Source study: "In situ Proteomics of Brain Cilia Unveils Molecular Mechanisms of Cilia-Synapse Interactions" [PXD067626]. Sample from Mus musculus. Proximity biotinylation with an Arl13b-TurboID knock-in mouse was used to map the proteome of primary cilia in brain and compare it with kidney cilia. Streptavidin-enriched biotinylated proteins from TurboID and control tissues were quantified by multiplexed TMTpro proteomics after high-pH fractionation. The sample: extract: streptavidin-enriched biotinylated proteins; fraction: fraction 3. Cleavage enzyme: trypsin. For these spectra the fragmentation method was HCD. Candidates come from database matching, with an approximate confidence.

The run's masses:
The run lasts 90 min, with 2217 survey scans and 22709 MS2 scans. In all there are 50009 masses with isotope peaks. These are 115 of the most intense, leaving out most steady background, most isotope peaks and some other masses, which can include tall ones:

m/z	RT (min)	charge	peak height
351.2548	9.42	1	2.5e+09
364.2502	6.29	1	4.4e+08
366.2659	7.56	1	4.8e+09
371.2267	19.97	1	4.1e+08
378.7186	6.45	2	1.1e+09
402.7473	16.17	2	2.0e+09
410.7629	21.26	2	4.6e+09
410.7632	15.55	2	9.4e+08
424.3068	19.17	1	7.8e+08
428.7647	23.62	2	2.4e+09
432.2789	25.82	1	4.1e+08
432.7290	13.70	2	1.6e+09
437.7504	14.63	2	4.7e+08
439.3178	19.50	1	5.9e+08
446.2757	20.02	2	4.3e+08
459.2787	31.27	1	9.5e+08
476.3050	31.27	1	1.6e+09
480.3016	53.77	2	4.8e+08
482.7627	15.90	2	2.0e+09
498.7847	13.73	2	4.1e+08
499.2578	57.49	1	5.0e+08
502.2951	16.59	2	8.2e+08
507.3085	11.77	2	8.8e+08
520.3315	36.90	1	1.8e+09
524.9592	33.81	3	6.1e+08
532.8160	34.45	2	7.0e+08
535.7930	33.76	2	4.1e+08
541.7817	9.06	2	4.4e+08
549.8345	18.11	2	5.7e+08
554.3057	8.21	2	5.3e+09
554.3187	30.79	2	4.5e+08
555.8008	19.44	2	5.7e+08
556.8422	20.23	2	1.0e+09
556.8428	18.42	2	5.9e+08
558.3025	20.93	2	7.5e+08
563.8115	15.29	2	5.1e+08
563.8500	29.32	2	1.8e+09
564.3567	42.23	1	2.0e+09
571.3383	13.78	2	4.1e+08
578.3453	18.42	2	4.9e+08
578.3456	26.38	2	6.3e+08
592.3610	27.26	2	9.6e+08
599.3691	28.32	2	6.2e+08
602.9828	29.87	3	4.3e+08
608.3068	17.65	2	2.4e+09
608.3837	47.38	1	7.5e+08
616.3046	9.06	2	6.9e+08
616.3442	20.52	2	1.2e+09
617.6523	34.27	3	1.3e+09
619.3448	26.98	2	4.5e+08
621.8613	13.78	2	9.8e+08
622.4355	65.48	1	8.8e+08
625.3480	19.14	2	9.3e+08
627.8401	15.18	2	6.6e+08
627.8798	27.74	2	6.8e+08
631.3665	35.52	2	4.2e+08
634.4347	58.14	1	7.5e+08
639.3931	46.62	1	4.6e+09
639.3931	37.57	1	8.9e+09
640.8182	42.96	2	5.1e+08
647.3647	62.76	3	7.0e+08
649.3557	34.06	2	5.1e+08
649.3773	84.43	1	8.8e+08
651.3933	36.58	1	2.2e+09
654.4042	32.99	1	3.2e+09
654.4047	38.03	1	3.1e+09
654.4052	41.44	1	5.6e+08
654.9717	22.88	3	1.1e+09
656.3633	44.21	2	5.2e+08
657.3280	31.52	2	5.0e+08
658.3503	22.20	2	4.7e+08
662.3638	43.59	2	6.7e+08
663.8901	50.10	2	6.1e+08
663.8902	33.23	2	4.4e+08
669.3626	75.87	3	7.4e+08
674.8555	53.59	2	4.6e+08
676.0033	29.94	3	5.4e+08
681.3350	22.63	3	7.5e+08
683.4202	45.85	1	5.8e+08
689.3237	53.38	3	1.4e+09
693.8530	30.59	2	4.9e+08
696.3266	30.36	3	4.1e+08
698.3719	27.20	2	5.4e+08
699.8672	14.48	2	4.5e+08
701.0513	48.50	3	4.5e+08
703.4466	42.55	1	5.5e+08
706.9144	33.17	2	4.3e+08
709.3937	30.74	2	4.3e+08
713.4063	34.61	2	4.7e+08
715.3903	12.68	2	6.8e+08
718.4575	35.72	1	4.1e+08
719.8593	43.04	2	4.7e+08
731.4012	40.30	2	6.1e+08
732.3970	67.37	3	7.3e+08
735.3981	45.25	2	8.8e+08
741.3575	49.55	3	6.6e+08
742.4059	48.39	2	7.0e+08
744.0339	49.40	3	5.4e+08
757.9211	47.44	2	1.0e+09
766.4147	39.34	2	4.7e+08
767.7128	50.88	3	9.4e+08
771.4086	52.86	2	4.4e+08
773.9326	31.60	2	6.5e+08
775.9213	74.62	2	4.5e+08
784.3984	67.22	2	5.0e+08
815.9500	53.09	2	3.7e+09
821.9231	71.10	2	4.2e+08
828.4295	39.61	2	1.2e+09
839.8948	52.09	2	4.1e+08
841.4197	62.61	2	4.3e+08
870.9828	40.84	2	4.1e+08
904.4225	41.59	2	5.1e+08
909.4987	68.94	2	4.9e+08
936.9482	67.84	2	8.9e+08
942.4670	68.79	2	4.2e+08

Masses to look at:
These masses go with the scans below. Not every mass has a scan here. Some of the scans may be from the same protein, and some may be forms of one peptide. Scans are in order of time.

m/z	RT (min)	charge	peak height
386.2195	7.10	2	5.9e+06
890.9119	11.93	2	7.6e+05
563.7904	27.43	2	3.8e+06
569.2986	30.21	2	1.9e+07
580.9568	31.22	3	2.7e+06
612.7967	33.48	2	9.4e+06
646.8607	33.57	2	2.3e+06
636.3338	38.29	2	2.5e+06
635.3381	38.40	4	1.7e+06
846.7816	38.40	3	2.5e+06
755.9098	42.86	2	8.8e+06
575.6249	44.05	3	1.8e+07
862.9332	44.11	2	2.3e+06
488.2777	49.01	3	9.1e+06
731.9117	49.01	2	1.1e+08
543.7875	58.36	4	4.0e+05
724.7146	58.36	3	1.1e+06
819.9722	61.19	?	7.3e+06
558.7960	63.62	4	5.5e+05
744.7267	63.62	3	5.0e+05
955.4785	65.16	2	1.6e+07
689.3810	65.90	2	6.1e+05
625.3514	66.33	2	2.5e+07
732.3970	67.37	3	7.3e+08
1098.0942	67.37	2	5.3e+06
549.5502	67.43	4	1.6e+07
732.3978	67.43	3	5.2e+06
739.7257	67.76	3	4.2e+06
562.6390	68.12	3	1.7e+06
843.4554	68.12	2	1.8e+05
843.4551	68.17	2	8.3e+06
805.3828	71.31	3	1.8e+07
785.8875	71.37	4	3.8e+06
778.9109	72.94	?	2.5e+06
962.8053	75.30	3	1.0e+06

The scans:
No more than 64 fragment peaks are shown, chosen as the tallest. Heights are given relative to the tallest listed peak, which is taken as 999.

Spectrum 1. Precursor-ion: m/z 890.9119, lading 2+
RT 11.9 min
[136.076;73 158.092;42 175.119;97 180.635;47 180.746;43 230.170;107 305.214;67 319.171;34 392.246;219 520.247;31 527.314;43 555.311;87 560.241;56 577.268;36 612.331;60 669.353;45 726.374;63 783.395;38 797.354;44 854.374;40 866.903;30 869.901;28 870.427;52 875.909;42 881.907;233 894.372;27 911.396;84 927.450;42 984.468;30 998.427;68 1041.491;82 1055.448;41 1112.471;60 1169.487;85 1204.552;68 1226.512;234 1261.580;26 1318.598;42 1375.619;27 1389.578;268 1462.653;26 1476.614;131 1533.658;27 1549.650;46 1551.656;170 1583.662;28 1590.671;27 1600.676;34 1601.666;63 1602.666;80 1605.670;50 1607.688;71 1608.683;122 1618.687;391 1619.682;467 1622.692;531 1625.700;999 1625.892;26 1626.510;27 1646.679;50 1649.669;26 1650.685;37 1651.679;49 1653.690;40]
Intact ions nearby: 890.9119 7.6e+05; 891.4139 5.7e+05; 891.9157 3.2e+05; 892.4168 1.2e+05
What each peak is: y1 +R at 175.119, y3 +GS at 319.171, y6 +GGS at 520.247, y7 +G at 577.268, y9 +GY at 797.354, y10 +G at 854.374, y11 +G at 911.396, y12 +S at 998.427, y13 +G at 1055.448, y14 +G at 1112.471, y15 +G at 1169.487, y16 +G at 1226.512, y17 +Y at 1389.578, b1 +[TMTpro]-S at 392.246, b2 +Y at 555.311, b3 +G at 612.331, b4 +G at 669.353, b5 +G at 726.374, b6 +G at 783.395, b7 +S at 870.427, b8 +G at 927.450, b9 +G at 984.468, b10 +G at 1041.491, b11 +Y at 1204.552, b12 +G at 1261.580, b13 +G at 1318.598, b14 +G at 1375.619, b15 +S at 1462.653, y1-NH3 at 158.092, y7-NH3 at 560.241, y11-NH3 at 894.372, a2 at 527.314, precursor-H2O²⁺ at 881.907, immonium Y at 136.076, cleaved tag at 305.214
Best candidate: [TMTpro]-SYGGGGSGGGYGGGSGSR
Reliability: confident, 99%
From: Keratin, type I cytoskeletal 9 (KRT9, P35527, Homo sapiens) (or a close relative), a common contaminant

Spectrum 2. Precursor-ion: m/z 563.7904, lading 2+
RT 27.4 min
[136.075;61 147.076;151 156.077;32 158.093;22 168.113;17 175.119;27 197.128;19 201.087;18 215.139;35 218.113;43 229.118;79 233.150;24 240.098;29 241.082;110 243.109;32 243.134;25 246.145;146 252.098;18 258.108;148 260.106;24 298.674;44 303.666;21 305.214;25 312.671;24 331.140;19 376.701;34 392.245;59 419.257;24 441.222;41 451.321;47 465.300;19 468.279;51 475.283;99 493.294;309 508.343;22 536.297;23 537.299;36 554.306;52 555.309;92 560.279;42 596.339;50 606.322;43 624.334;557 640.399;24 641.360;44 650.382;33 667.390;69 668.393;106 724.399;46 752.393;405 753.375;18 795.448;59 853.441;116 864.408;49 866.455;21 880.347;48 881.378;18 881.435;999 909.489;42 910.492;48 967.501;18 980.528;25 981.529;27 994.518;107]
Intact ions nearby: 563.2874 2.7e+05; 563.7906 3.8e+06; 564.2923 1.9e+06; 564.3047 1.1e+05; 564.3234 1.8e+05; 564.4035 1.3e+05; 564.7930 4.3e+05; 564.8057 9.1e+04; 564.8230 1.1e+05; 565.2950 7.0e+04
What each peak is: y2 +LN at 246.145, b1 +[TMTpro]-S at 392.245, b2 +T at 493.294, b3 +M at 624.334, b4 +Q at 752.393, b5 +E at 881.435, b6 +L at 994.518, y2-NH3 at 229.118, b2-H2O at 475.283, b3-H2O at 606.322, b5-NH3 at 864.408, a2 at 465.300, a3 at 596.339, a4 at 724.399, a5 at 853.441, int EL-CO at 215.139, int QE-H2O at 240.098, int EL at 243.134, int QE at 258.108, int MQ at 260.106, cleaved tag at 305.214
Best candidate: [TMTpro]-STMQELN
Reliability: confident, 99%
From: Keratin, type I cytoskeletal 9 (KRT9, P35527, Homo sapiens) (or a close relative), a common contaminant

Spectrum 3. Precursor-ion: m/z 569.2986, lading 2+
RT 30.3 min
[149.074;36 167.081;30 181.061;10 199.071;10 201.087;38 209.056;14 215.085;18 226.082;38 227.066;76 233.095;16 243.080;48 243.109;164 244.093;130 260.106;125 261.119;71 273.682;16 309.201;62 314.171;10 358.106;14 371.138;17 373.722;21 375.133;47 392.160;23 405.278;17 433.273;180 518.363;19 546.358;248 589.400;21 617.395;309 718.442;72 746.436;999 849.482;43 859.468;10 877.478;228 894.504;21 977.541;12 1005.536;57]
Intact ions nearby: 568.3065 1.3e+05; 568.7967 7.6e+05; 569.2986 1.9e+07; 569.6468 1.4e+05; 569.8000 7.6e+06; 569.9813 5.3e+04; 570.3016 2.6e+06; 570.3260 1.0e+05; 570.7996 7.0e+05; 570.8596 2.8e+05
What each peak is: y2 +QN at 261.119, y3 +M at 392.160, b1 +[TMTpro]-Q at 433.273, b2 +L at 546.358, b3 +A at 617.395, b4 +E at 746.436, b5 +M at 877.478, b6 +Q at 1005.536, y2-H2O at 243.109, y2-NH3 at 244.093, y3-NH3 at 375.133, b5-H2O at 859.468, a1 at 405.278, a2 at 518.363, a3 at 589.400, a4 at 718.442, a5 at 849.482, a6 at 977.541, int AE at 201.087, int MQ at 260.106, int LAE at 314.171
Best candidate: [TMTpro]-QLAEMQN
Reliability: confident, 99%
From: Neurexin-3 (Nrxn3, Q6P9K9)

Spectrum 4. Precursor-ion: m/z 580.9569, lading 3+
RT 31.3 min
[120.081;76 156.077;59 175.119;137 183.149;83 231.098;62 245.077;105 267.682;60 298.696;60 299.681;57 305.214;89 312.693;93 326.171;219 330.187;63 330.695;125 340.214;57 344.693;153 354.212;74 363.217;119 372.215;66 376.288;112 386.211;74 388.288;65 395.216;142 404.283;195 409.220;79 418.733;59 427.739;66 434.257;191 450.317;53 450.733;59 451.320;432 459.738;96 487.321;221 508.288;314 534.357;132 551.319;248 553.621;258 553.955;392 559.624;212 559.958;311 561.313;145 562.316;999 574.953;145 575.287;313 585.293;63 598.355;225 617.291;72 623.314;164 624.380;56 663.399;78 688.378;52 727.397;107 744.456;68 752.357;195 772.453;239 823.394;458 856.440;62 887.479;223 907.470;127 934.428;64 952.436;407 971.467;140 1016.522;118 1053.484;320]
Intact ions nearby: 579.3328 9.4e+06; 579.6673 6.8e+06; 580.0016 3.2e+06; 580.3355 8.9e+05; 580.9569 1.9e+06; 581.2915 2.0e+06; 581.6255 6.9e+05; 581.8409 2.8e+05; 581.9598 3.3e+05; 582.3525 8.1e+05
What each peak is: y1 +R at 175.119, y3 +SF at 409.220, y4 +V at 508.288, y5 +D at 623.314, y6 +E at 752.357, y7 +A at 823.394, y8 +E at 952.436, y9 +T at 1053.484, b1 +[TMTpro]-V at 404.283, b2 +M[Oxidation] at 551.319, b3 +H at 688.378, b3²⁺ at 344.693, b4²⁺ +T at 395.216, b5²⁺ +E at 459.738, b8²⁺ +AED at 617.291, y8-H2O at 934.428, b2-CH4SO at 487.321, b3-CH4SO at 624.380, b4-H2O²⁺ at 386.211, b5-H2O²⁺ at 450.733, a1 at 376.288, precursor-CH4SO³⁺ at 559.624, precursor-H2O³⁺ at 574.953, immonium F at 120.081, cleaved tag at 305.214, precursor-CH4SO³⁺ iso1 at 559.958
Best candidate: [TMTpro]-VM[Oxidation]HTEAEDVSFR
Reliability: confident, 99%
From: Neurexin-3 (Nrxn3, Q6P9K9)

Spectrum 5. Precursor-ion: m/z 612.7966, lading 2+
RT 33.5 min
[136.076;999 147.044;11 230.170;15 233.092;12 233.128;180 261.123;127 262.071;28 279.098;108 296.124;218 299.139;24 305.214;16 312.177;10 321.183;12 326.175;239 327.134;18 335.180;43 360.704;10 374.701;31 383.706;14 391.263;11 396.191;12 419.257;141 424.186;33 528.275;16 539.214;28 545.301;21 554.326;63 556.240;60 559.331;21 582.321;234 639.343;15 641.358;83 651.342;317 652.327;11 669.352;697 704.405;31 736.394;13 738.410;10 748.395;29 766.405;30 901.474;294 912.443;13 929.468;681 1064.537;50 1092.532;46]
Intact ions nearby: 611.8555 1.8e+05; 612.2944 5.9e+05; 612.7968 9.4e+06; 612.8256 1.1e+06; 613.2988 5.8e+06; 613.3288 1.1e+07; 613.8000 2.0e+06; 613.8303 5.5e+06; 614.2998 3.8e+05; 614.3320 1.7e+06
What each peak is: y2 +YN at 296.124, y4 +PY at 556.240, b1 +[TMTpro]-N at 419.257, b2 +Y at 582.321, b3 +S at 669.352, b4 +P at 766.405, b5 +Y at 929.468, b6 +Y at 1092.532, y2-NH3 at 279.098, y4-NH3 at 539.214, b3-H2O at 651.342, b3-NH3 at 652.327, b4-H2O at 748.395, b5-NH3 at 912.443, a1 at 391.263, a2 at 554.326, a3 at 641.358, a4 at 738.410, a5 at 901.474, a6 at 1064.537, int PY-CO at 233.128, int PY at 261.123, int YY-CO at 299.139, int YY at 327.134, int PYY at 424.186, immonium Y at 136.076, cleaved tag at 305.214
Best candidate: [TMTpro]-NYSPYYN
Reliability: confident, 99%
From: Keratin, type I cytoskeletal 9 (KRT9, P35527, Homo sapiens) (or a close relative), a common contaminant

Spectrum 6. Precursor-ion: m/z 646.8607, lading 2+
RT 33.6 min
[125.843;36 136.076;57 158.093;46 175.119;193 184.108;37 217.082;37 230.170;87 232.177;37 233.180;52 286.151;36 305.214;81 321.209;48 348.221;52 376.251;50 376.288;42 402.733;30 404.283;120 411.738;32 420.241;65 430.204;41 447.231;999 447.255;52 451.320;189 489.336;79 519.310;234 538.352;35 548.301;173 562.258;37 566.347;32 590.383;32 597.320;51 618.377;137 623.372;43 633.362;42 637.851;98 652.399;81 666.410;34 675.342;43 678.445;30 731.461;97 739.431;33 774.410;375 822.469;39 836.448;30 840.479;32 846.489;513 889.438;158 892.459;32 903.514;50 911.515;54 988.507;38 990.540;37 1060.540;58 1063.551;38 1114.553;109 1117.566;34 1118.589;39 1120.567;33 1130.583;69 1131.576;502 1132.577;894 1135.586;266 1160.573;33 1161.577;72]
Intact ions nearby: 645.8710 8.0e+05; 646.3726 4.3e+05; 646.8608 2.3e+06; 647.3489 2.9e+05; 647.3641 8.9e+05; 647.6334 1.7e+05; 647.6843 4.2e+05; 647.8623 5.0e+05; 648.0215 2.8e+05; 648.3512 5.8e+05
What each peak is: y1 +R at 175.119, y4 +GSQ at 447.231, y5 +D at 562.258, y6 +I at 675.342, y7 +V at 774.410, y8 +D at 889.438, b1 +[TMTpro]-V at 404.283, b2 +D at 519.310, b3 +V at 618.377, b4 +I at 731.461, b5 +D at 846.489, b6 +G at 903.514, b7 +S at 990.540, y1-NH3 at 158.093, y2-NH3 at 286.151, y4-NH3 at 430.204, a1 at 376.288, a3 at 590.383, precursor-H2O²⁺ at 637.851, cleaved tag at 305.214
Best candidate: [TMTpro]-VDVIDGSQR
Reliability: confident, 99%
From: MAGE family member E2 (Magee2, Q52KG3)

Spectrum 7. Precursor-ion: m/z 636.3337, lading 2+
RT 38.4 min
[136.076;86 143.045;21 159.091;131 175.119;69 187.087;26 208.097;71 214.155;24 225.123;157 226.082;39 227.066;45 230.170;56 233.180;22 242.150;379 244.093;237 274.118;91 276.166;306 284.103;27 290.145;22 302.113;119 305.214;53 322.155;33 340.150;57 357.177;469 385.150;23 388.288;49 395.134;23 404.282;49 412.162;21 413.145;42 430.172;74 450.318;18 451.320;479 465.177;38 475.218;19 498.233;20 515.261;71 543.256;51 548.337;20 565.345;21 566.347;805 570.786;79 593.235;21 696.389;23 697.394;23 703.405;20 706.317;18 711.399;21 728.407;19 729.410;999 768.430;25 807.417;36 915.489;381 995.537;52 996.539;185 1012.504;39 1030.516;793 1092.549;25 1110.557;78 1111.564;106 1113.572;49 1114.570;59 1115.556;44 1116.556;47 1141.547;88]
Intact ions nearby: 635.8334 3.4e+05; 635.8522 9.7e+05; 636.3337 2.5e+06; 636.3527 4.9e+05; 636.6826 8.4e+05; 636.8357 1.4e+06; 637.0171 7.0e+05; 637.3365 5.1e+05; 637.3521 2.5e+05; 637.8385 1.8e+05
What each peak is: y1 +K[TMTpro] at 451.320, y2 +D at 566.347, y3 +Y at 729.410, y4 +W at 915.489, y5 +D at 1030.516, b2 +IQ at 242.150, b3 +D at 357.177, b4 +W at 543.256, b5 +Y at 706.317, y2-H2O at 548.337, y3-H2O at 711.399, y5-H2O at 1012.504, y6-NH3 at 1141.547, y6-H2O²⁺ at 570.786, b2-NH3 at 225.123, b3-NH3 at 340.150, a2 at 214.155, a4 at 515.261, int QD at 244.093, int DW-CO at 274.118, int DW at 302.113, int QDW at 430.172, int DWY at 465.177, int QDWY at 593.235, immonium Y at 136.076, immonium W at 159.091, cleaved tag at 305.214
Best candidate: IQDWYDK[TMTpro]
Reliability: confident, 98%
From: Keratin, type I cytoskeletal 9 (KRT9, P35527, Homo sapiens) (or a close relative), a common contaminant

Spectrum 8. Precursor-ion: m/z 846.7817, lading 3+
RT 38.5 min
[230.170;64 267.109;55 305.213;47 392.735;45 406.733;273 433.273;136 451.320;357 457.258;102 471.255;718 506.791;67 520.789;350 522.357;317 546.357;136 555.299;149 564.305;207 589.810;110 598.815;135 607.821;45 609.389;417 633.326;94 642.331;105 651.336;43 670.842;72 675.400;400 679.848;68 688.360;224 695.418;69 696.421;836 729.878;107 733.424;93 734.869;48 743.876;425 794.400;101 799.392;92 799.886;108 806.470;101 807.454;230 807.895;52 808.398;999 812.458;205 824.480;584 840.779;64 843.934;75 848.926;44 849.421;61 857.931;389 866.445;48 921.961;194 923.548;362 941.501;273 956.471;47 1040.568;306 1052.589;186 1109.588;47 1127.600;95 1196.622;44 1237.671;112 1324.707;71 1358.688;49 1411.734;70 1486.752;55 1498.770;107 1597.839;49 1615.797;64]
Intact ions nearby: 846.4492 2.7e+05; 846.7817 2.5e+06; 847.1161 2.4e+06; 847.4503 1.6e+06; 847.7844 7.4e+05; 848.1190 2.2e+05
What each peak is: y1 +K[TMTpro] at 451.320, y2 +A at 522.357, y3 +S at 609.389, y4 +S at 696.421, y5 +Q at 824.480, y6 +V at 923.548, y7 +E at 1052.589, y9 +GQ at 1237.671, y10 +S at 1324.707, y11 +S at 1411.734, y12 +S at 1498.770, y13 +V at 1597.839, b1 +[TMTpro]-Q at 433.273, b2 +I at 546.357, b3 +E at 675.400, b4 +H at 812.458, b4²⁺ at 406.733, b5 +E at 941.501, b5²⁺ at 471.255, b6 +V at 1040.568, b6²⁺ at 520.789, b7 +S at 1127.600, b7²⁺ at 564.305, b8²⁺ +S at 607.821, b9²⁺ +S at 651.336, b10 +G at 1358.688, b10²⁺ at 679.848, b11 +Q at 1486.752, b11²⁺ at 743.876, b12 +E at 1615.797, b12²⁺ at 808.398, b13²⁺ +V at 857.931, b14²⁺ +Q at 921.961, y5-H2O at 806.470, y5-NH3 at 807.454, b7-H2O at 1109.588, b7-H2O²⁺ at 555.299, b8-H2O at 1196.622, b8-H2O²⁺ at 598.815, b9-H2O²⁺ at 642.331, b10-H2O²⁺ at 670.842, b11-H2O²⁺ at 734.869, b12-H2O²⁺ at 799.392, b12-NH3²⁺ at 799.886, b13-H2O²⁺ at 848.926, b13-NH3²⁺ at 849.421, b15-H2O²⁺ at 956.471, precursor-H2O³⁺ at 840.779, int EH at 267.109, cleaved tag at 305.213
Best candidate: [TMTpro]-QIEHEVSSSGQEVQSSAK[TMTpro]
Reliability: confident, 99%
From: Keratin, type I cytoskeletal 9 (KRT9, P35527, Homo sapiens) (or a close relative), a common contaminant

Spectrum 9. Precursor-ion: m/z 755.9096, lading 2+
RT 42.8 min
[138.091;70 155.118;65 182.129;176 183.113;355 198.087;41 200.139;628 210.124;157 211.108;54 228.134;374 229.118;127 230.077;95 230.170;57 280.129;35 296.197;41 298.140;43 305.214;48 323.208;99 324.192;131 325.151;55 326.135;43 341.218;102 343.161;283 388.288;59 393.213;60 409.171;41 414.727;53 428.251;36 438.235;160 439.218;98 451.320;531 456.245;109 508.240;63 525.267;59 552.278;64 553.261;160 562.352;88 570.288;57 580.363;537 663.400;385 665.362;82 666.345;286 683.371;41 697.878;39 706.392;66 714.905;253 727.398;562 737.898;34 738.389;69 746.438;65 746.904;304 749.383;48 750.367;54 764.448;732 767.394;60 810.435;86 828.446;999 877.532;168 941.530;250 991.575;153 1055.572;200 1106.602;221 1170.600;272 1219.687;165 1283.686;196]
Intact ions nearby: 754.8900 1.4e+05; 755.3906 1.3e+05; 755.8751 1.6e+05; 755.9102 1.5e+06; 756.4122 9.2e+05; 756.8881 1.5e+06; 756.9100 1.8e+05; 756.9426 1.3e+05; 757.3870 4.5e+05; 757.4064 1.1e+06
What each peak is: y1 +K[TMTpro] at 451.320, y2 +E at 580.363, y3 +M[Oxidation] at 727.398, y4 +T at 828.446, y5 +L at 941.530, y6 +N at 1055.572, y7 +D at 1170.600, y8 +L at 1283.686, b2 +QV at 228.134, b3 +L at 341.218, b4 +D at 456.245, b5 +N at 570.288, b6 +L at 683.371, y2-H2O at 562.352, y3-CH4SO at 663.400, y4-CH4SO at 764.448, y4-H2O at 810.435, y5-CH4SO at 877.532, y6-CH4SO at 991.575, y7-CH4SO at 1106.602, y8-CH4SO at 1219.687, b2-H2O at 210.124, b2-NH3 at 211.108, b3-H2O at 323.208, b3-NH3 at 324.192, b4-H2O at 438.235, b4-NH3 at 439.218, b5-H2O at 552.278, b5-NH3 at 553.261, b6-H2O at 665.362, b6-NH3 at 666.345, b7-NH3 at 767.394, a2 at 200.139, a4 at 428.251, precursor-H2O²⁺ at 746.904, int LD at 229.118, int DN at 230.077, int LDN at 343.161, cleaved tag at 305.214
Best candidate: QVLDNLTM[Oxidation]EK[TMTpro]
Reliability: confident, 99%
From: Keratin, type I cytoskeletal 9 (KRT9, P35527, Homo sapiens) (or a close relative), a common contaminant

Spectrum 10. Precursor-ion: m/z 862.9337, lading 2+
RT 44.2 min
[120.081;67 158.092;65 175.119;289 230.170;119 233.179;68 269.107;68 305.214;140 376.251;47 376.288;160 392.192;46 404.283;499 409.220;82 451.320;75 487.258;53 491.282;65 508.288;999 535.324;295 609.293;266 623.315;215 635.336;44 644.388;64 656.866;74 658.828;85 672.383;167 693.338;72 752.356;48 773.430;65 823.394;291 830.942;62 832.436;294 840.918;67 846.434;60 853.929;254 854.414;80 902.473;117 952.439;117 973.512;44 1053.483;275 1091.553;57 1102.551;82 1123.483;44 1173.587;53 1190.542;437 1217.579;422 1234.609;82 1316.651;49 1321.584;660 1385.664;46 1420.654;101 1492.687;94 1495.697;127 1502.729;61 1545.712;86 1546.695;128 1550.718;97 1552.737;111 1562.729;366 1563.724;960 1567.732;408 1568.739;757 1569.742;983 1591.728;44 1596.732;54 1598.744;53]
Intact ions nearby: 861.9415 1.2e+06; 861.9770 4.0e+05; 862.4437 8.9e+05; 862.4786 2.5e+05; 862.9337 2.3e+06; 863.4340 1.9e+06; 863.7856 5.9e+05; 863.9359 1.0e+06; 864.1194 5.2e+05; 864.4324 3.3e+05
Relative to scan 4, this peptide measures about 16.00 Da lighter. Recurring here: that scan's y1, y3, y4, y5, y6, y7, y8 and y9. Moved by the same mass, divided by the ion's charge: that scan's b2 to 535.324, b3 to 672.383, b8²⁺ to 609.293.
What each peak is: y1 +R at 175.119, y3 +SF at 409.220, y4 +V at 508.288, y5 +D at 623.315, y6 +E at 752.356, y7 +A at 823.394, y8 +E at 952.439, y9 +T at 1053.483, y10 +H at 1190.542, y11 +M at 1321.584, b1 +[TMTpro]-V at 404.283, b2 +M at 535.324, b3 +H at 672.383, b4 +T at 773.430, b5 +E at 902.473, b6 +A at 973.512, b6²⁺ at 487.258, b7 +E at 1102.551, b8 +D at 1217.579, b8²⁺ at 609.293, b9 +V at 1316.651, b9²⁺ at 658.828, y1-NH3 at 158.092, y3-NH3 at 392.192, b10-H2O at 1385.664, b10-H2O²⁺ at 693.338, a1 at 376.288, a3 at 644.388, precursor-H2O²⁺ at 853.929, precursor-NH3²⁺ at 854.414, int MH at 269.107, immonium F at 120.081, cleaved tag at 305.214
Best candidate: [TMTpro]-VMHTEAEDVSFR
Reliability: confident, 99%
From: Neurexin-3 (Nrxn3, Q6P9K9)

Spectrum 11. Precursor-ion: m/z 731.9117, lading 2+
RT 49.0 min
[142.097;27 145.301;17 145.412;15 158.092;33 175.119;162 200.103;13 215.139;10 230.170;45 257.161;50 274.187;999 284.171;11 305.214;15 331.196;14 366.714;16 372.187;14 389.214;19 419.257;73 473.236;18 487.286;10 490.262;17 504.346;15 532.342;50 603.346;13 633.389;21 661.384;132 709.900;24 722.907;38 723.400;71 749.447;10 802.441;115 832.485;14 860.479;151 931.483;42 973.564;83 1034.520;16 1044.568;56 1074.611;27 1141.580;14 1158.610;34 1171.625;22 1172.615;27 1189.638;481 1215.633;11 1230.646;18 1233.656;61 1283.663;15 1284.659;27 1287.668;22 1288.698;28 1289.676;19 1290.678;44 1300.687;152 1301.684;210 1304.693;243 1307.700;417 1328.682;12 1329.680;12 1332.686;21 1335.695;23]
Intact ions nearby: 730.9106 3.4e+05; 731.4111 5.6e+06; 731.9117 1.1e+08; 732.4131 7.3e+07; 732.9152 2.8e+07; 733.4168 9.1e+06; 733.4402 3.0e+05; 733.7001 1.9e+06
What each peak is: y1 +R at 175.119, y2 +V at 274.187, y3 +D at 389.214, y4 +T at 490.262, y5 +I at 603.346, y7 +AQ at 802.441, y8 +E at 931.483, y9 +L at 1044.568, b1 +[TMTpro]-N at 419.257, b2 +L at 532.342, b3 +E at 661.384, b5 +AQ at 860.479, b6 +I at 973.564, b7 +T at 1074.611, b8 +D at 1189.638, b9 +V at 1288.698, y1-NH3 at 158.092, y2-NH3 at 257.161, y3-NH3 at 372.187, y4-NH3 at 473.236, b8-H2O at 1171.625, b8-NH3 at 1172.615, a2 at 504.346, a3 at 633.389, a5 at 832.485, precursor-H2O²⁺ at 722.907, precursor-NH3²⁺ at 723.400, int AQ at 200.103, int IT at 215.139, cleaved tag at 305.214
Best candidate: [TMTpro]-NLEAQITDVR
Reliability: confident, 99%
From: Keratin, type I cytoskeletal 9 (KRT9, P35527, Homo sapiens) (or a close relative), a common contaminant

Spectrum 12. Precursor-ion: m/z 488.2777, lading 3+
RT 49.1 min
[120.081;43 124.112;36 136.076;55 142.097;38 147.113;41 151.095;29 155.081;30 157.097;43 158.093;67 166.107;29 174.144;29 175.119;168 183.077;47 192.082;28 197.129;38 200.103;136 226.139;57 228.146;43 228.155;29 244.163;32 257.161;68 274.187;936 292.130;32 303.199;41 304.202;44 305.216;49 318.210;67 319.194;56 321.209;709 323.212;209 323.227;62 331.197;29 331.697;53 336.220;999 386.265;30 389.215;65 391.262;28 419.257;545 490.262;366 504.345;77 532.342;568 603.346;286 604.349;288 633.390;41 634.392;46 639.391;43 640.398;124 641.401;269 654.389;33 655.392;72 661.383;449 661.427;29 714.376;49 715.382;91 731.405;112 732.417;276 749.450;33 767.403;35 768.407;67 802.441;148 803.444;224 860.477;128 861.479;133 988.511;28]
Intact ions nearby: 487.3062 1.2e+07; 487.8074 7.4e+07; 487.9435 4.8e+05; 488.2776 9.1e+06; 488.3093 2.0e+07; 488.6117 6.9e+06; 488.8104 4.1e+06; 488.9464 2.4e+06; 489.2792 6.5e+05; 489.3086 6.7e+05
Same neutral mass as scan 11, at another charge and at about the same time. Shared peaks include scan 11's b3, b5, y1, y2, y3, y4, y5 and y7.
What each peak is: y1 +R at 175.119, y2 +V at 274.187, y3 +D at 389.215, y4 +T at 490.262, y5 +I at 603.346, y6 +Q at 731.405, y7 +A at 802.441, b1 +[TMTpro]-N at 419.257, b2 +L at 532.342, b3 +E at 661.383, b4 +A at 732.417, b5 +Q at 860.477, y1-NH3 at 158.093, y2-NH3 at 257.161, y6-NH3 at 714.376, a1 at 391.262, a2 at 504.345, a3 at 633.390, int AQ at 200.103, cleaved tag at 305.216, b5 iso1 at 861.479
Best candidate: [TMTpro]-NLEAQITDVR
Reliability: confident, 99%
From: Keratin, type I cytoskeletal 9 (KRT9, P35527, Homo sapiens) (or a close relative), a common contaminant

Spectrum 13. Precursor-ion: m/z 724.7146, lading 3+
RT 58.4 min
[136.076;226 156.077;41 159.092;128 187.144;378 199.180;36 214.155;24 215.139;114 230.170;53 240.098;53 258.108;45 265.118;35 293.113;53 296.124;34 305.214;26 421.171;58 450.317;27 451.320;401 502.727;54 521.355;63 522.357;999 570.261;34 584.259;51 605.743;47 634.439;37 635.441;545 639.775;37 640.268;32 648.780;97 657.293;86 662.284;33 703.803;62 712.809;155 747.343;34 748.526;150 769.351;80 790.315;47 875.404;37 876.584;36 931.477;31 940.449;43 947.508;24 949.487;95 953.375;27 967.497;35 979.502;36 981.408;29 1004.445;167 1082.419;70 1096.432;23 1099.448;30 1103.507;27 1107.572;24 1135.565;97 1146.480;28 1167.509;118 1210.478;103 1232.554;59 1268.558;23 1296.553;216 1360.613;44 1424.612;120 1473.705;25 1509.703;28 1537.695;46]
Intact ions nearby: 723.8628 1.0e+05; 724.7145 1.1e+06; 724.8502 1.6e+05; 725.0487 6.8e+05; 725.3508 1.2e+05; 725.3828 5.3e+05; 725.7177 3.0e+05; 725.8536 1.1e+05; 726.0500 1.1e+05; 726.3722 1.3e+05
What each peak is: y1 +K[TMTpro] at 451.320, y2 +A at 522.357, y3 +I at 635.441, y4 +L at 748.526, y5 +Q at 876.584, y13²⁺ at 979.502, b2 +TL at 215.139, b6 at 747.343, b7 +Q at 875.404, b8 +E at 1004.445, b8²⁺ at 502.727, b9 +Y at 1167.509, b9²⁺ at 584.259, b10 +E at 1296.553, b10²⁺ at 648.780, b11 +Q at 1424.612, b11²⁺ at 712.809, b12 +L at 1537.695, b12²⁺ at 769.351, y13-CH4SO²⁺ at 947.508, b8-CH4SO at 940.449, b9-CH4SO at 1103.507, b10-CH4SO at 1232.554, b10-H2O²⁺ at 639.775, b10-NH3²⁺ at 640.268, b11-CH4SO at 1360.613, b11-H2O²⁺ at 703.803, b12-CH4SO at 1473.705, a2 at 187.144, a10 at 1268.558, a12 at 1509.703, int QE-H2O at 240.098, int QE at 258.108, int EY-CO at 265.118, int EY at 293.113, int QEY at 421.171, immonium Y at 136.076, cleaved tag at 305.214
Best candidate: TLNDM[Oxidation]RQEYEQLIAK[TMTpro]
Reliability: confident, 99%
From: Keratin, type I cytoskeletal 9 (KRT9, P35527, Homo sapiens) (or a close relative), a common contaminant

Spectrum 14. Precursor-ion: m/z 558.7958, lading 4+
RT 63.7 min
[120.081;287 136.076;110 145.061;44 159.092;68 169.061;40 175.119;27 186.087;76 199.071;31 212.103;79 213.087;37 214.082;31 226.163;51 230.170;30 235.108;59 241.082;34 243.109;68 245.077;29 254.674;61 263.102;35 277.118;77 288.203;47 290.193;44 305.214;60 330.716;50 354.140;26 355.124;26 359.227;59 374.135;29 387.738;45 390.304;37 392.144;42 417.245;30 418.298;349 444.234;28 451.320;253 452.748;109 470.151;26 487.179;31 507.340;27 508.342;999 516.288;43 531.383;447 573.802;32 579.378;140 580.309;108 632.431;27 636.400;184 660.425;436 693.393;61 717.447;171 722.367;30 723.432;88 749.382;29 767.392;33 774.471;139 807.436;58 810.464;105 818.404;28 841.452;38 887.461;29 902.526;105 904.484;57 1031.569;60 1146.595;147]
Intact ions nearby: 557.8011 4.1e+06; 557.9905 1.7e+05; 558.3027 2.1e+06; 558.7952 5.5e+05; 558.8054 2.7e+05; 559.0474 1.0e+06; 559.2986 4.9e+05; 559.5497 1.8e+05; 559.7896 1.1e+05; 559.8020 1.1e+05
What each peak is: y1 +K[TMTpro] at 451.320, y1²⁺ at 226.163, y2 +G at 508.342, y2²⁺ at 254.674, y3 +A at 579.378, y3²⁺ at 290.193, y4 +G at 636.400, y5 +S at 723.432, y6 +S at 810.464, b1 +[TMTpro]-L at 418.298, b2 +L at 531.383, b3 +E at 660.425, b4 +G at 717.447, b5 +G at 774.471, b6 +Q at 902.526, b7 +E at 1031.569, b8 +D at 1146.595, a1 at 390.304, a3 at 632.431, int SG at 145.061, int GQ at 186.087, int DF-CO at 235.108, int GGQ at 243.109, int ED at 245.077, int DF at 263.102, int FE at 277.118, int EDF-H2O at 374.135, int EDF at 392.144, immonium F at 120.081, cleaved tag at 305.214
Best candidate: [TMTpro]-LLEGGQEDFESSGAGK[TMTpro]
Reliability: confident, 99%
From: Keratin, type I cytoskeletal 9 (KRT9, P35527, Homo sapiens) (or a close relative), a common contaminant

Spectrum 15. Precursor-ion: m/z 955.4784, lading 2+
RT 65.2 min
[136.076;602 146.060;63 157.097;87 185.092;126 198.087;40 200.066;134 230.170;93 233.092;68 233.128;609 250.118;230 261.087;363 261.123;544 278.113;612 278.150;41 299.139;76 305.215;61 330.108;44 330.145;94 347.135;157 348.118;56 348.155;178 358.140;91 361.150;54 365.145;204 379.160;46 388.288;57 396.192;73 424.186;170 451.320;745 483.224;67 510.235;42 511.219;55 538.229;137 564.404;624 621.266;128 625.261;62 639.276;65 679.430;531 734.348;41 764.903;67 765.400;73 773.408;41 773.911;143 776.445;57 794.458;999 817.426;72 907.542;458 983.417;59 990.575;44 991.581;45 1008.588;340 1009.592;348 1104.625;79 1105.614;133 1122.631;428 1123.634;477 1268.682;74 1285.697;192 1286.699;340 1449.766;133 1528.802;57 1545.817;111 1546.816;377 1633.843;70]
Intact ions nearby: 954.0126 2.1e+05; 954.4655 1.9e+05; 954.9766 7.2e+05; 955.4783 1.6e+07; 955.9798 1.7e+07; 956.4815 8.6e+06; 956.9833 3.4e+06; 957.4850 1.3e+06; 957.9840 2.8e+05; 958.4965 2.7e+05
What each peak is: y1 +K[TMTpro] at 451.320, y2 +L at 564.404, y3 +D at 679.430, y4 +D at 794.458, y5 +I at 907.542, y6 +T at 1008.588, y7 +N at 1122.631, y8 +Y at 1285.697, y10 +PY at 1545.817, y10²⁺ at 773.408, b2 +NY at 278.113, b3 +S at 365.145, b5 +PY at 625.261, y4-H2O at 776.445, y6-H2O at 990.575, y7-H2O at 1104.625, y7-NH3 at 1105.614, y10-NH3²⁺ at 764.903, b2-NH3 at 261.087, b3-H2O at 347.135, b3-NH3 at 348.118, a2 at 250.118, int SP-CO at 157.097, int SP at 185.092, int PY-CO at 233.128, int PY at 261.123, int YSP-H2O at 330.145, int YSP at 348.155, int YNT-H2O at 361.150, int YNT at 379.160, int PYY at 424.186, int YSPY at 511.219, int PYYN at 538.229, int PYYNT at 639.276, immonium Y at 136.076, cleaved tag at 305.215, y10-NH3²⁺ iso1 at 765.400, y6-H2O iso1 at 991.581, y6 iso1 at 1009.592, y7 iso1 at 1123.634
Best candidate: NYSPYYNTIDDLK[TMTpro]
Reliability: confident, 99%
From: Keratin, type I cytoskeletal 9 (KRT9, P35527, Homo sapiens) (or a close relative), a common contaminant

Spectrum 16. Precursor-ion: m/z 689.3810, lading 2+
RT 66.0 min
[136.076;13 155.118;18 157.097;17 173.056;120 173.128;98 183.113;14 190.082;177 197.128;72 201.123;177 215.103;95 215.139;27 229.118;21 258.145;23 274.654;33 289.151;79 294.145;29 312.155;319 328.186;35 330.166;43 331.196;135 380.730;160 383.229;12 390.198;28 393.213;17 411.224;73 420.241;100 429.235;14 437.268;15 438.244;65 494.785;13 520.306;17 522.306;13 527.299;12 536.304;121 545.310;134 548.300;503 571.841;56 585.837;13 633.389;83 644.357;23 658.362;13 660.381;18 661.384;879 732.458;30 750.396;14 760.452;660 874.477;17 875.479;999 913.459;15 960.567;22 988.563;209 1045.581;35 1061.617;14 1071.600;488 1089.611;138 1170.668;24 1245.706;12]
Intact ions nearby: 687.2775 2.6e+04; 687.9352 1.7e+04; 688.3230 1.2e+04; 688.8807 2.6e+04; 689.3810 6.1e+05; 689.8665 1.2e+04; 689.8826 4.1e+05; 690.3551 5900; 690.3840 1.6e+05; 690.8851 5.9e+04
What each peak is: y2 +GN at 190.082, y3 +V at 289.151, y4 +T at 390.198, b1 +[TMTpro]-D at 420.241, b2 +Q at 548.300, b3 +I at 661.384, b4 +V at 760.452, b5 +D at 875.479, b6 +L at 988.563, b7 +T at 1089.611, b9 +VG at 1245.706, y2-NH3 at 173.056, b3-NH3 at 644.357, b7-H2O at 1071.600, b8-H2O at 1170.668, a2 at 520.306, a3 at 633.389, a4 at 732.458, a6 at 960.567, a7 at 1061.617, int VG at 157.097, int TV-CO at 173.128, int TV-H2O at 183.113, int LT-H2O at 197.128, int TV at 201.123, int VD at 215.103, int LT at 215.139, int DL at 229.118, int TVG at 258.145, int DLT-H2O at 312.155, int IVD at 328.186, int DLT at 330.166, int VDLT at 429.235
Best candidate: [TMTpro]-DQIVDLTVGN
Reliability: confident, 99%
From: Keratin, type I cytoskeletal 9 (KRT9, P35527, Homo sapiens) (or a close relative), a common contaminant

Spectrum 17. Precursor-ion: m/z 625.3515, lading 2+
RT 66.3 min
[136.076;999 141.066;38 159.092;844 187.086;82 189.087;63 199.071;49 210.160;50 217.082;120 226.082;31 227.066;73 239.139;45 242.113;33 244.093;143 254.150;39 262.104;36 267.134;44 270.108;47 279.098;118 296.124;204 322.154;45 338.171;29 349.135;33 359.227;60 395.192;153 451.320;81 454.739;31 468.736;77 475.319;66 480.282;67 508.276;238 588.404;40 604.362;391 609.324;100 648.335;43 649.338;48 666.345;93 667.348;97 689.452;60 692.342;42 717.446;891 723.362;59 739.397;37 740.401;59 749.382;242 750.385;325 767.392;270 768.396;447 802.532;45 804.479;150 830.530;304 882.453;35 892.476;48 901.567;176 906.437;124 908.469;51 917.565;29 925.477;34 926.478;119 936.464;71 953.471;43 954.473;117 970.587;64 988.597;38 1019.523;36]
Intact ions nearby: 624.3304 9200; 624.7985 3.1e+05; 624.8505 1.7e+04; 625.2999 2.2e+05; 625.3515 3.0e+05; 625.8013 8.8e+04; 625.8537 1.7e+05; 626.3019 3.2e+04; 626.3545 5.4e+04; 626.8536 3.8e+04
What each peak is: y2 +EN at 262.104, y3 +S at 349.135, b2 +[TMTpro]-GL at 475.319, b3 +E at 604.362, b4 +L at 717.446, b5 +I at 830.530, b6 +A at 901.567, b7 +S at 988.597, y2-H2O at 244.093, b7-H2O at 970.587, a4 at 689.452, a5 at 802.532
Best candidate: [TMTpro]-GLELIASEN
Reliability: confident, 99%
From: Serine hydroxymethyltransferase, mitochondrial (Shmt2, Q9CZN7) (or a close relative)

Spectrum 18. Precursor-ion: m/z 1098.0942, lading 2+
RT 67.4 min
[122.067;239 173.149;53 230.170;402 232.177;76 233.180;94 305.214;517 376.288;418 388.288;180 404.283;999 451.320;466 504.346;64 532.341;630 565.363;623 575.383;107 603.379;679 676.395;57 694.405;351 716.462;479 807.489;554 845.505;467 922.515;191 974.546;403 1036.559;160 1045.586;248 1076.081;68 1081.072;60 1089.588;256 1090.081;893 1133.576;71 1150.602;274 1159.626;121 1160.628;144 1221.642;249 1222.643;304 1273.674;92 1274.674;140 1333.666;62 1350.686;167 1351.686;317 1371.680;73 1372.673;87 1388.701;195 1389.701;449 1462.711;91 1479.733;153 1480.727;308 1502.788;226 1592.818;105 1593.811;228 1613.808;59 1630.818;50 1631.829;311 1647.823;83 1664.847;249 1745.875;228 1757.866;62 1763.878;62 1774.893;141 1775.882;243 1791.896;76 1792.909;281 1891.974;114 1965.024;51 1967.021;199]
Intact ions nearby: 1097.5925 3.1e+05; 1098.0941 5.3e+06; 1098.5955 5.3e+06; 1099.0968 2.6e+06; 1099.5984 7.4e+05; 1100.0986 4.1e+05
What each peak is: y1 +K[TMTpro] at 451.320, y2 +N at 565.363, y3 +E at 694.405, y4 +L at 807.489, y5 +D at 922.515, y6 +N at 1036.559, y7 +N at 1150.602, y8 +A at 1221.642, y9 +E at 1350.686, y10 +E at 1479.733, y11 +L at 1592.818, y13 +QA at 1791.896, b1 +[TMTpro]-V at 404.283, b2 +Q at 532.341, b3 +A at 603.379, b4 +L at 716.462, b5 +E at 845.505, b6 +E at 974.546, b7 +A at 1045.586, b8 +N at 1159.626, b9 +N at 1273.674, b10 +D at 1388.701, b12 +LE at 1630.818, y3-H2O at 676.395, y7-NH3 at 1133.576, y9-NH3 at 1333.666, y10-NH3 at 1462.711, b10-NH3 at 1371.680, b12-NH3 at 1613.808, a1 at 376.288, a2 at 504.346, a3 at 575.383, precursor-NH3²⁺ at 1089.588, cleaved tag at 305.214, b8 iso1 at 1160.628, y8 iso1 at 1222.643, b9 iso1 at 1274.674, b10-NH3 iso1 at 1372.673
Best candidate: [TMTpro]-VQALEEANNDLENK[TMTpro]
Reliability: confident, 99%
From: Keratin, type I cytoskeletal 9 (KRT9, P35527, Homo sapiens) (or a close relative), a common contaminant

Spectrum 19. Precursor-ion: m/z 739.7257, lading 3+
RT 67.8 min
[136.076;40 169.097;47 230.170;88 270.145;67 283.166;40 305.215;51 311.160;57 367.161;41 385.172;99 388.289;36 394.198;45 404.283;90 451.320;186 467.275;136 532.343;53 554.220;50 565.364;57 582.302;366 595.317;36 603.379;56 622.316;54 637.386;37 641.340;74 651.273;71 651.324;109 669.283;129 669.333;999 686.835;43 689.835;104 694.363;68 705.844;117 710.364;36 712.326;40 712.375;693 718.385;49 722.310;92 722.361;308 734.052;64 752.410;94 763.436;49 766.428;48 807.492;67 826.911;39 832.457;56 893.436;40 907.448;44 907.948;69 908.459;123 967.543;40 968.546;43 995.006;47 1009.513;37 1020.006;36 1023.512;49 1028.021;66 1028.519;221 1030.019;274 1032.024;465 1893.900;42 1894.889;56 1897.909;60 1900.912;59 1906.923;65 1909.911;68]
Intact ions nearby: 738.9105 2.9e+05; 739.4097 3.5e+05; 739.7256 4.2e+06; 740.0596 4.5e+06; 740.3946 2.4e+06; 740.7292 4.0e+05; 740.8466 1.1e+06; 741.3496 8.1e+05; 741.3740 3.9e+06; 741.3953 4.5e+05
What each peak is: y1 +K[TMTpro] at 451.320, y2 +N at 565.364, y4 +LE at 807.492, y8²⁺ at 622.316, y9²⁺ +E at 686.835, y13²⁺ at 907.448, b1 +[TMTpro]-V at 404.283, b2 +Q at 532.343, b3 +A at 603.379, precursor-NH3³⁺ at 734.052, cleaved tag at 305.215, y13²⁺ iso1 at 907.948
Best candidate: [TMTpro]-VQALEEANNDLENK[TMTpro] + a sodium ion in place of a proton (+21.982 Da) (site open)
Reliability: tentative, 40%
From: Keratin, type I cytoskeletal 9 (KRT9, P35527, Homo sapiens) (or a close relative), a common contaminant, if the peptide is right

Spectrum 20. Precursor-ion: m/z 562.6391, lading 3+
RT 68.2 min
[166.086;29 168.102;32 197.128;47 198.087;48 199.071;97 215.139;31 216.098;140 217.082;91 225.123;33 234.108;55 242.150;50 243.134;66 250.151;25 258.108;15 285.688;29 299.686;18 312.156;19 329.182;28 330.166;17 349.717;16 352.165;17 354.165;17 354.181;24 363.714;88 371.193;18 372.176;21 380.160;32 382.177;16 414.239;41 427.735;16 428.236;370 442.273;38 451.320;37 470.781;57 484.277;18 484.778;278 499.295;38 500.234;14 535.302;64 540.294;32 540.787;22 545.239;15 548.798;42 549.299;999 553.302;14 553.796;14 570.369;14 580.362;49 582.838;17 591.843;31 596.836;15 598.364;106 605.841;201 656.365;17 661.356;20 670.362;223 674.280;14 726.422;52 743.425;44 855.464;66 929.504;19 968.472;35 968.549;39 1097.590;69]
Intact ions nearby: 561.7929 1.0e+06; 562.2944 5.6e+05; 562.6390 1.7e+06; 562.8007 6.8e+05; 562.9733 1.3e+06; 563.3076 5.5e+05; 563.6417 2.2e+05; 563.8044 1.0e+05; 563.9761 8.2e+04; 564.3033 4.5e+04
What each peak is: y2 +QS at 234.108, b1 +[TMTpro]-H at 442.273, b2 +G at 499.295, b2²⁺ at 250.151, b3 +V at 598.364, b3²⁺ at 299.686, b4 +Q at 726.422, b4²⁺ at 363.714, b5 +E at 855.464, b5²⁺ at 428.236, b6 +L at 968.549, b6²⁺ at 484.778, b7 +E at 1097.590, b7²⁺ at 549.299, b8²⁺ +I at 605.841, b9²⁺ +E at 670.362, y2-H2O at 216.098, y2-NH3 at 217.082, y3-H2O at 329.182, y3-NH3 at 330.166, b7-H2O²⁺ at 540.294, b7-NH3²⁺ at 540.787, b8-H2O²⁺ at 596.836, b9-H2O²⁺ at 661.356, a3 at 570.369, int EL-CO at 215.139, int EL-H2O at 225.123, int LQ at 242.150, int EL at 243.134, int QE at 258.108, int ELE-H2O at 354.165, int QEL at 371.193, int ELE at 372.176, int IELQ at 484.277, int QELE at 500.234
Best candidate: [TMTpro]-HGVQELEIELQS
Reliability: confident, 99%
From: Keratin, type I cytoskeletal 9 (KRT9, P35527, Homo sapiens) (or a close relative), a common contaminant

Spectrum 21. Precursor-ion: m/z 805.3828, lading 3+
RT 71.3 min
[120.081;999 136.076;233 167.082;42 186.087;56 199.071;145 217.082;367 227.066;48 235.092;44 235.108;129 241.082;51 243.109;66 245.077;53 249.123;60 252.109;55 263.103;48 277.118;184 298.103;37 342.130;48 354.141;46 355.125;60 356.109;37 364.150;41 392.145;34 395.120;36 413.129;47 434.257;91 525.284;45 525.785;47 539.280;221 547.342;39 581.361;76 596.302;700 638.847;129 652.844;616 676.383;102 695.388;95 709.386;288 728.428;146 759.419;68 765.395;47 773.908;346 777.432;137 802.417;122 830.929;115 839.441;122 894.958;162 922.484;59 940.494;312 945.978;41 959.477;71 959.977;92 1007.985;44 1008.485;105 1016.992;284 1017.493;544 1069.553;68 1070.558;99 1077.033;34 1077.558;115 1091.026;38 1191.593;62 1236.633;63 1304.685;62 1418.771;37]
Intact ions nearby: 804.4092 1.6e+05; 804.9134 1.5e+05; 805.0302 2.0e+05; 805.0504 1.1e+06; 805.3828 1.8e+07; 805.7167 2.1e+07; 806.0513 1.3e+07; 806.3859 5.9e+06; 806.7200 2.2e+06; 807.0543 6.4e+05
What each peak is: y2 +ES at 235.092, b1 +[TMTpro]-E at 434.257, b2 +I at 547.342, b3 +E at 676.383, b4 +T at 777.432, b5 +Y at 940.494, b6 +H at 1077.558, b6²⁺ at 539.280, b7 +N at 1191.593, b7²⁺ at 596.302, b8 +L at 1304.685, b8²⁺ at 652.844, b9²⁺ +L at 709.386, b10²⁺ +E at 773.908, b11²⁺ +G at 802.417, b12²⁺ +G at 830.929, b13²⁺ +Q at 894.958, b14²⁺ +E at 959.477, b15²⁺ +D at 1016.992, y2-H2O at 217.082, y3-H2O at 364.150, b4-H2O at 759.419, b5-H2O at 922.484, b10-NH3²⁺ at 765.395, b15-H2O²⁺ at 1007.985, b15-NH3²⁺ at 1008.485, int GQ at 186.087, int ED-H2O at 227.066, int DF-CO at 235.108, int GGQ at 243.109, int ED at 245.077, int FE-CO at 249.123, int HN at 252.109, int DF at 263.103, int FE at 277.118, int EDF at 392.145, immonium F at 120.081, immonium Y at 136.076, b14²⁺ iso1 at 959.977, b15²⁺ iso1 at 1017.493
Best candidate: [TMTpro]-EIETYHNLLEGGQEDFES
Reliability: confident, 99%
From: Keratin, type I cytoskeletal 9 (KRT9, P35527, Homo sapiens) (or a close relative), a common contaminant

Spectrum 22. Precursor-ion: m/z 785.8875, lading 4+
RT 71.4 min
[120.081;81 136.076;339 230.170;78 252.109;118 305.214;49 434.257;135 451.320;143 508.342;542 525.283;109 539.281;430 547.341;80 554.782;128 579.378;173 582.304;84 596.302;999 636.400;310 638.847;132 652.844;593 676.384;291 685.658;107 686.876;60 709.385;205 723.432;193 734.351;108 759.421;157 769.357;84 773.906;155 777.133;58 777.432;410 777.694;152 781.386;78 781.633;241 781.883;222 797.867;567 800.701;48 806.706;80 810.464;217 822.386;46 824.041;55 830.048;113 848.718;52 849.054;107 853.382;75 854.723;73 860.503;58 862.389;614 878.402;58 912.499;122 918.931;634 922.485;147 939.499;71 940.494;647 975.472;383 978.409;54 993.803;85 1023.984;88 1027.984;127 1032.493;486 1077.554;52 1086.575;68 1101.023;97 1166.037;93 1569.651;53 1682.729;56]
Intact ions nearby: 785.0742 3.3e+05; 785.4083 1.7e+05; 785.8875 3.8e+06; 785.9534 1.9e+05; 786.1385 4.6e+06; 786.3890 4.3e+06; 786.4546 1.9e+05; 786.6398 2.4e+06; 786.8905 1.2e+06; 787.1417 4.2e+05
Against scan 21, this peptide measures about 726.39 Da heavier. Recurring here: that scan's b4, b5, b6, b6²⁺, b7²⁺, b8²⁺, b9²⁺ and b10²⁺.
What each peak is: y1 +K[TMTpro] at 451.320, y2 +G at 508.342, y3 +A at 579.378, y4 +G at 636.400, y5 +S at 723.432, y6 +S at 810.464, y7 +E at 939.499, y8 +F at 1086.575, y12²⁺ at 769.357, y13²⁺ +G at 797.867, y14²⁺ +E at 862.389, y15²⁺ +L at 918.931, y16²⁺ +L at 975.472, y17²⁺ +N at 1032.493, y18²⁺ +H at 1101.023, y18³⁺ at 734.351, y20³⁺ +TY at 822.386, b1 +[TMTpro]-E at 434.257, b2 +I at 547.341, b3 +E at 676.384, b4 +T at 777.432, b5 +Y at 940.494, b6 +H at 1077.554, b6²⁺ at 539.281, b7²⁺ +N at 596.302, b8²⁺ +L at 652.844, b9²⁺ +L at 709.385, b10²⁺ +E at 773.906, b15²⁺ at 1027.984, b17²⁺ +FE at 1166.037, y14-H2O²⁺ at 853.382, y17-NH3²⁺ at 1023.984, b4-H2O at 759.421, b5-H2O at 922.485, a5 at 912.499, precursor-H2O⁴⁺ at 781.386, precursor-NH3⁴⁺ at 781.633, int HN at 252.109, immonium F at 120.081, immonium Y at 136.076, cleaved tag at 305.214, precursor-NH3⁴⁺ iso1 at 781.883
Best candidate: [TMTpro]-EIETYHNLLEGGQEDFESSGAGK[TMTpro] with a sodium ion in place of a proton (+21.982 Da); the site is not settled
Reliability: fairly confident, 90%
From: Keratin, type I cytoskeletal 9 (KRT9, P35527, Homo sapiens) (or a close relative), a common contaminant

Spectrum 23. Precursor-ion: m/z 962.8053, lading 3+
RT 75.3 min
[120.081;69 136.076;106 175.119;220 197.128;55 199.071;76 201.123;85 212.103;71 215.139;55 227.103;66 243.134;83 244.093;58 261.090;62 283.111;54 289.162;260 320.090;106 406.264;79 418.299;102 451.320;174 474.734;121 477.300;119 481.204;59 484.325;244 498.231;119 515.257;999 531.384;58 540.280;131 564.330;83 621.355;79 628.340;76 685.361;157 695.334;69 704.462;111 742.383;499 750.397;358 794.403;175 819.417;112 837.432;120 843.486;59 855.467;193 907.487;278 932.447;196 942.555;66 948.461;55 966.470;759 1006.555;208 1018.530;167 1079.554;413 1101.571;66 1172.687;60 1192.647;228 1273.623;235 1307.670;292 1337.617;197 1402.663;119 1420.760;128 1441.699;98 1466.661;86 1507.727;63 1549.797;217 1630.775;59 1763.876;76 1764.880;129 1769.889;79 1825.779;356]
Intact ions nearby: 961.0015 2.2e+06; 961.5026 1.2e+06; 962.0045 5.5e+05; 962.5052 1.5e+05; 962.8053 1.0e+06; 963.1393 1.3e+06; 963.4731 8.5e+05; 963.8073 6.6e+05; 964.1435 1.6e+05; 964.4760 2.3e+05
What each peak is: y1 +R at 175.119, y2 +N at 289.162, y4 +PE at 515.257, y5 +L at 628.340, y6 +G at 685.361, y7 +G at 742.383, y8 +L at 855.467, y9 +Y at 1018.530, y12 +GDM[Oxidation] at 1337.617, y13 +E at 1466.661, b1 +[TMTpro]-T at 406.264, b2 +A at 477.300, b3 +S at 564.330, b4 +G at 621.355, b5 +E at 750.397, b6 +S at 837.432, b7 +E at 966.470, b8 +I at 1079.554, b9 +L at 1192.647, b10 +D at 1307.670, b11 +L at 1420.760, b12 +E at 1549.797, y4-NH3 at 498.231, y10-CH4SO at 1101.571, y12-CH4SO at 1273.623, y13-CH4SO at 1402.663, y15-CH4SO at 1630.775, b6-H2O at 819.417, b7-H2O at 948.461, int EI-CO at 215.139, int PE at 227.103, int EI at 243.134, int EN at 244.093, int GDM[Oxidation] at 320.090, immonium Y at 136.076
Best candidate: [TMTpro]-TASGESEILDLEGDM[Oxidation]YLGGLPENR
Reliability: confident, 99%
From: Neurexin-3 (Nrxn3, Q6P9K9)

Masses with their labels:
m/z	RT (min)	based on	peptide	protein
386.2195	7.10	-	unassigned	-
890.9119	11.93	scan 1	[TMTpro]-SYGGGGSGGGYGGGSGSR	KRT9 of Homo sapiens (or a close relative), a contaminant
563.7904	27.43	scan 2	[TMTpro]-STMQELN	KRT9 of Homo sapiens (or a close relative), a contaminant
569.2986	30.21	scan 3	[TMTpro]-QLAEMQN	Nrxn3
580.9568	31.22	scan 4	[TMTpro]-VM[Oxidation]HTEAEDVSFR	Nrxn3
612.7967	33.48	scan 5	[TMTpro]-NYSPYYN	KRT9 of Homo sapiens (or a close relative), a contaminant
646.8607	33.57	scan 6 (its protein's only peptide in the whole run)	[TMTpro]-VDVIDGSQR	Magee2 (rests on one peptide)
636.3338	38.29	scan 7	IQDWYDK[TMTpro]	KRT9 of Homo sapiens (or a close relative), a contaminant
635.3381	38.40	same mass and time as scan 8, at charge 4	[TMTpro]-QIEHEVSSSGQEVQSSAK[TMTpro]	KRT9 of Homo sapiens (or a close relative), a contaminant
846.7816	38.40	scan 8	[TMTpro]-QIEHEVSSSGQEVQSSAK[TMTpro]	KRT9 of Homo sapiens (or a close relative), a contaminant
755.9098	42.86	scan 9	QVLDNLTM[Oxidation]EK[TMTpro]	KRT9 of Homo sapiens (or a close relative), a contaminant
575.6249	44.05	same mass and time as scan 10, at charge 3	[TMTpro]-VMHTEAEDVSFR	Nrxn3
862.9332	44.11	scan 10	[TMTpro]-VMHTEAEDVSFR	Nrxn3
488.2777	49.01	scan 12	[TMTpro]-NLEAQITDVR	KRT9 of Homo sapiens (or a close relative), a contaminant
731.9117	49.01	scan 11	[TMTpro]-NLEAQITDVR	KRT9 of Homo sapiens (or a close relative), a contaminant
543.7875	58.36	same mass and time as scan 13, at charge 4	TLNDM[Oxidation]RQEYEQLIAK[TMTpro]	KRT9 of Homo sapiens (or a close relative), a contaminant
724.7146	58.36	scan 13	TLNDM[Oxidation]RQEYEQLIAK[TMTpro]	KRT9 of Homo sapiens (or a close relative), a contaminant
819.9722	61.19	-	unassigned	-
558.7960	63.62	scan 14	[TMTpro]-LLEGGQEDFESSGAGK[TMTpro]	KRT9 of Homo sapiens (or a close relative), a contaminant
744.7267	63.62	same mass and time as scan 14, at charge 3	[TMTpro]-LLEGGQEDFESSGAGK[TMTpro]	KRT9 of Homo sapiens (or a close relative), a contaminant
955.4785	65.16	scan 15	NYSPYYNTIDDLK[TMTpro]	KRT9 of Homo sapiens (or a close relative), a contaminant
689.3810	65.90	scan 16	[TMTpro]-DQIVDLTVGN	KRT9 of Homo sapiens (or a close relative), a contaminant
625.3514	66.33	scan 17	[TMTpro]-GLELIASEN	Shmt2 (or a close relative)
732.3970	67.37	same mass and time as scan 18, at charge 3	[TMTpro]-VQALEEANNDLENK[TMTpro]	KRT9 of Homo sapiens (or a close relative), a contaminant
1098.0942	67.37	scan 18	[TMTpro]-VQALEEANNDLENK[TMTpro]	KRT9 of Homo sapiens (or a close relative), a contaminant
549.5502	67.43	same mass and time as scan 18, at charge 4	[TMTpro]-VQALEEANNDLENK[TMTpro]	KRT9 of Homo sapiens (or a close relative), a contaminant
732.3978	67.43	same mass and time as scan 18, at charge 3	[TMTpro]-VQALEEANNDLENK[TMTpro]	KRT9 of Homo sapiens (or a close relative), a contaminant
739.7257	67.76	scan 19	[TMTpro]-VQALEEANNDLENK[TMTpro], carrying a sodium ion in place of a proton (+21.982 Da) at an undetermined site (only a guess)	KRT9 of Homo sapiens (or a close relative), a contaminant, if the peptide is right
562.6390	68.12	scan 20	[TMTpro]-HGVQELEIELQS	KRT9 of Homo sapiens (or a close relative), a contaminant
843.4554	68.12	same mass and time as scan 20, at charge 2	[TMTpro]-HGVQELEIELQS	KRT9 of Homo sapiens (or a close relative), a contaminant
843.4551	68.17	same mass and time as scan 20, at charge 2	[TMTpro]-HGVQELEIELQS	KRT9 of Homo sapiens (or a close relative), a contaminant
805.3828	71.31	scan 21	[TMTpro]-EIETYHNLLEGGQEDFES	KRT9 of Homo sapiens (or a close relative), a contaminant
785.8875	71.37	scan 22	[TMTpro]-EIETYHNLLEGGQEDFESSGAGK[TMTpro] with a sodium ion in place of a proton (+21.982 Da); the site is not settled	KRT9 of Homo sapiens (or a close relative), a contaminant
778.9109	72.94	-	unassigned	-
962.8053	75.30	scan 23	[TMTpro]-TASGESEILDLEGDM[Oxidation]YLGGLPENR	Nrxn3

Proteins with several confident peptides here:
- Scans 1, 2, 5, 7, 8, 9, 11, 12, 13, 14, 15, 16, 18, 20, 21 and 22: 15 peptides of Keratin, type I cytoskeletal 9 (KRT9, P35527, Homo sapiens), a common contaminant. These scans cover residues 155-161, 171-191, 200-222, 262-271, 322-336, 351-368, 375-386, 418-427, 450-472 and 496-513 of its 623 residues. Scan 19 may belong here too.
- Scans 3, 4, 10 and 23: 3 peptides of Neurexin-3 (Nrxn3, Q6P9K9). These scans cover residues 566-589, 625-631 and 701-712 of its 1571 residues.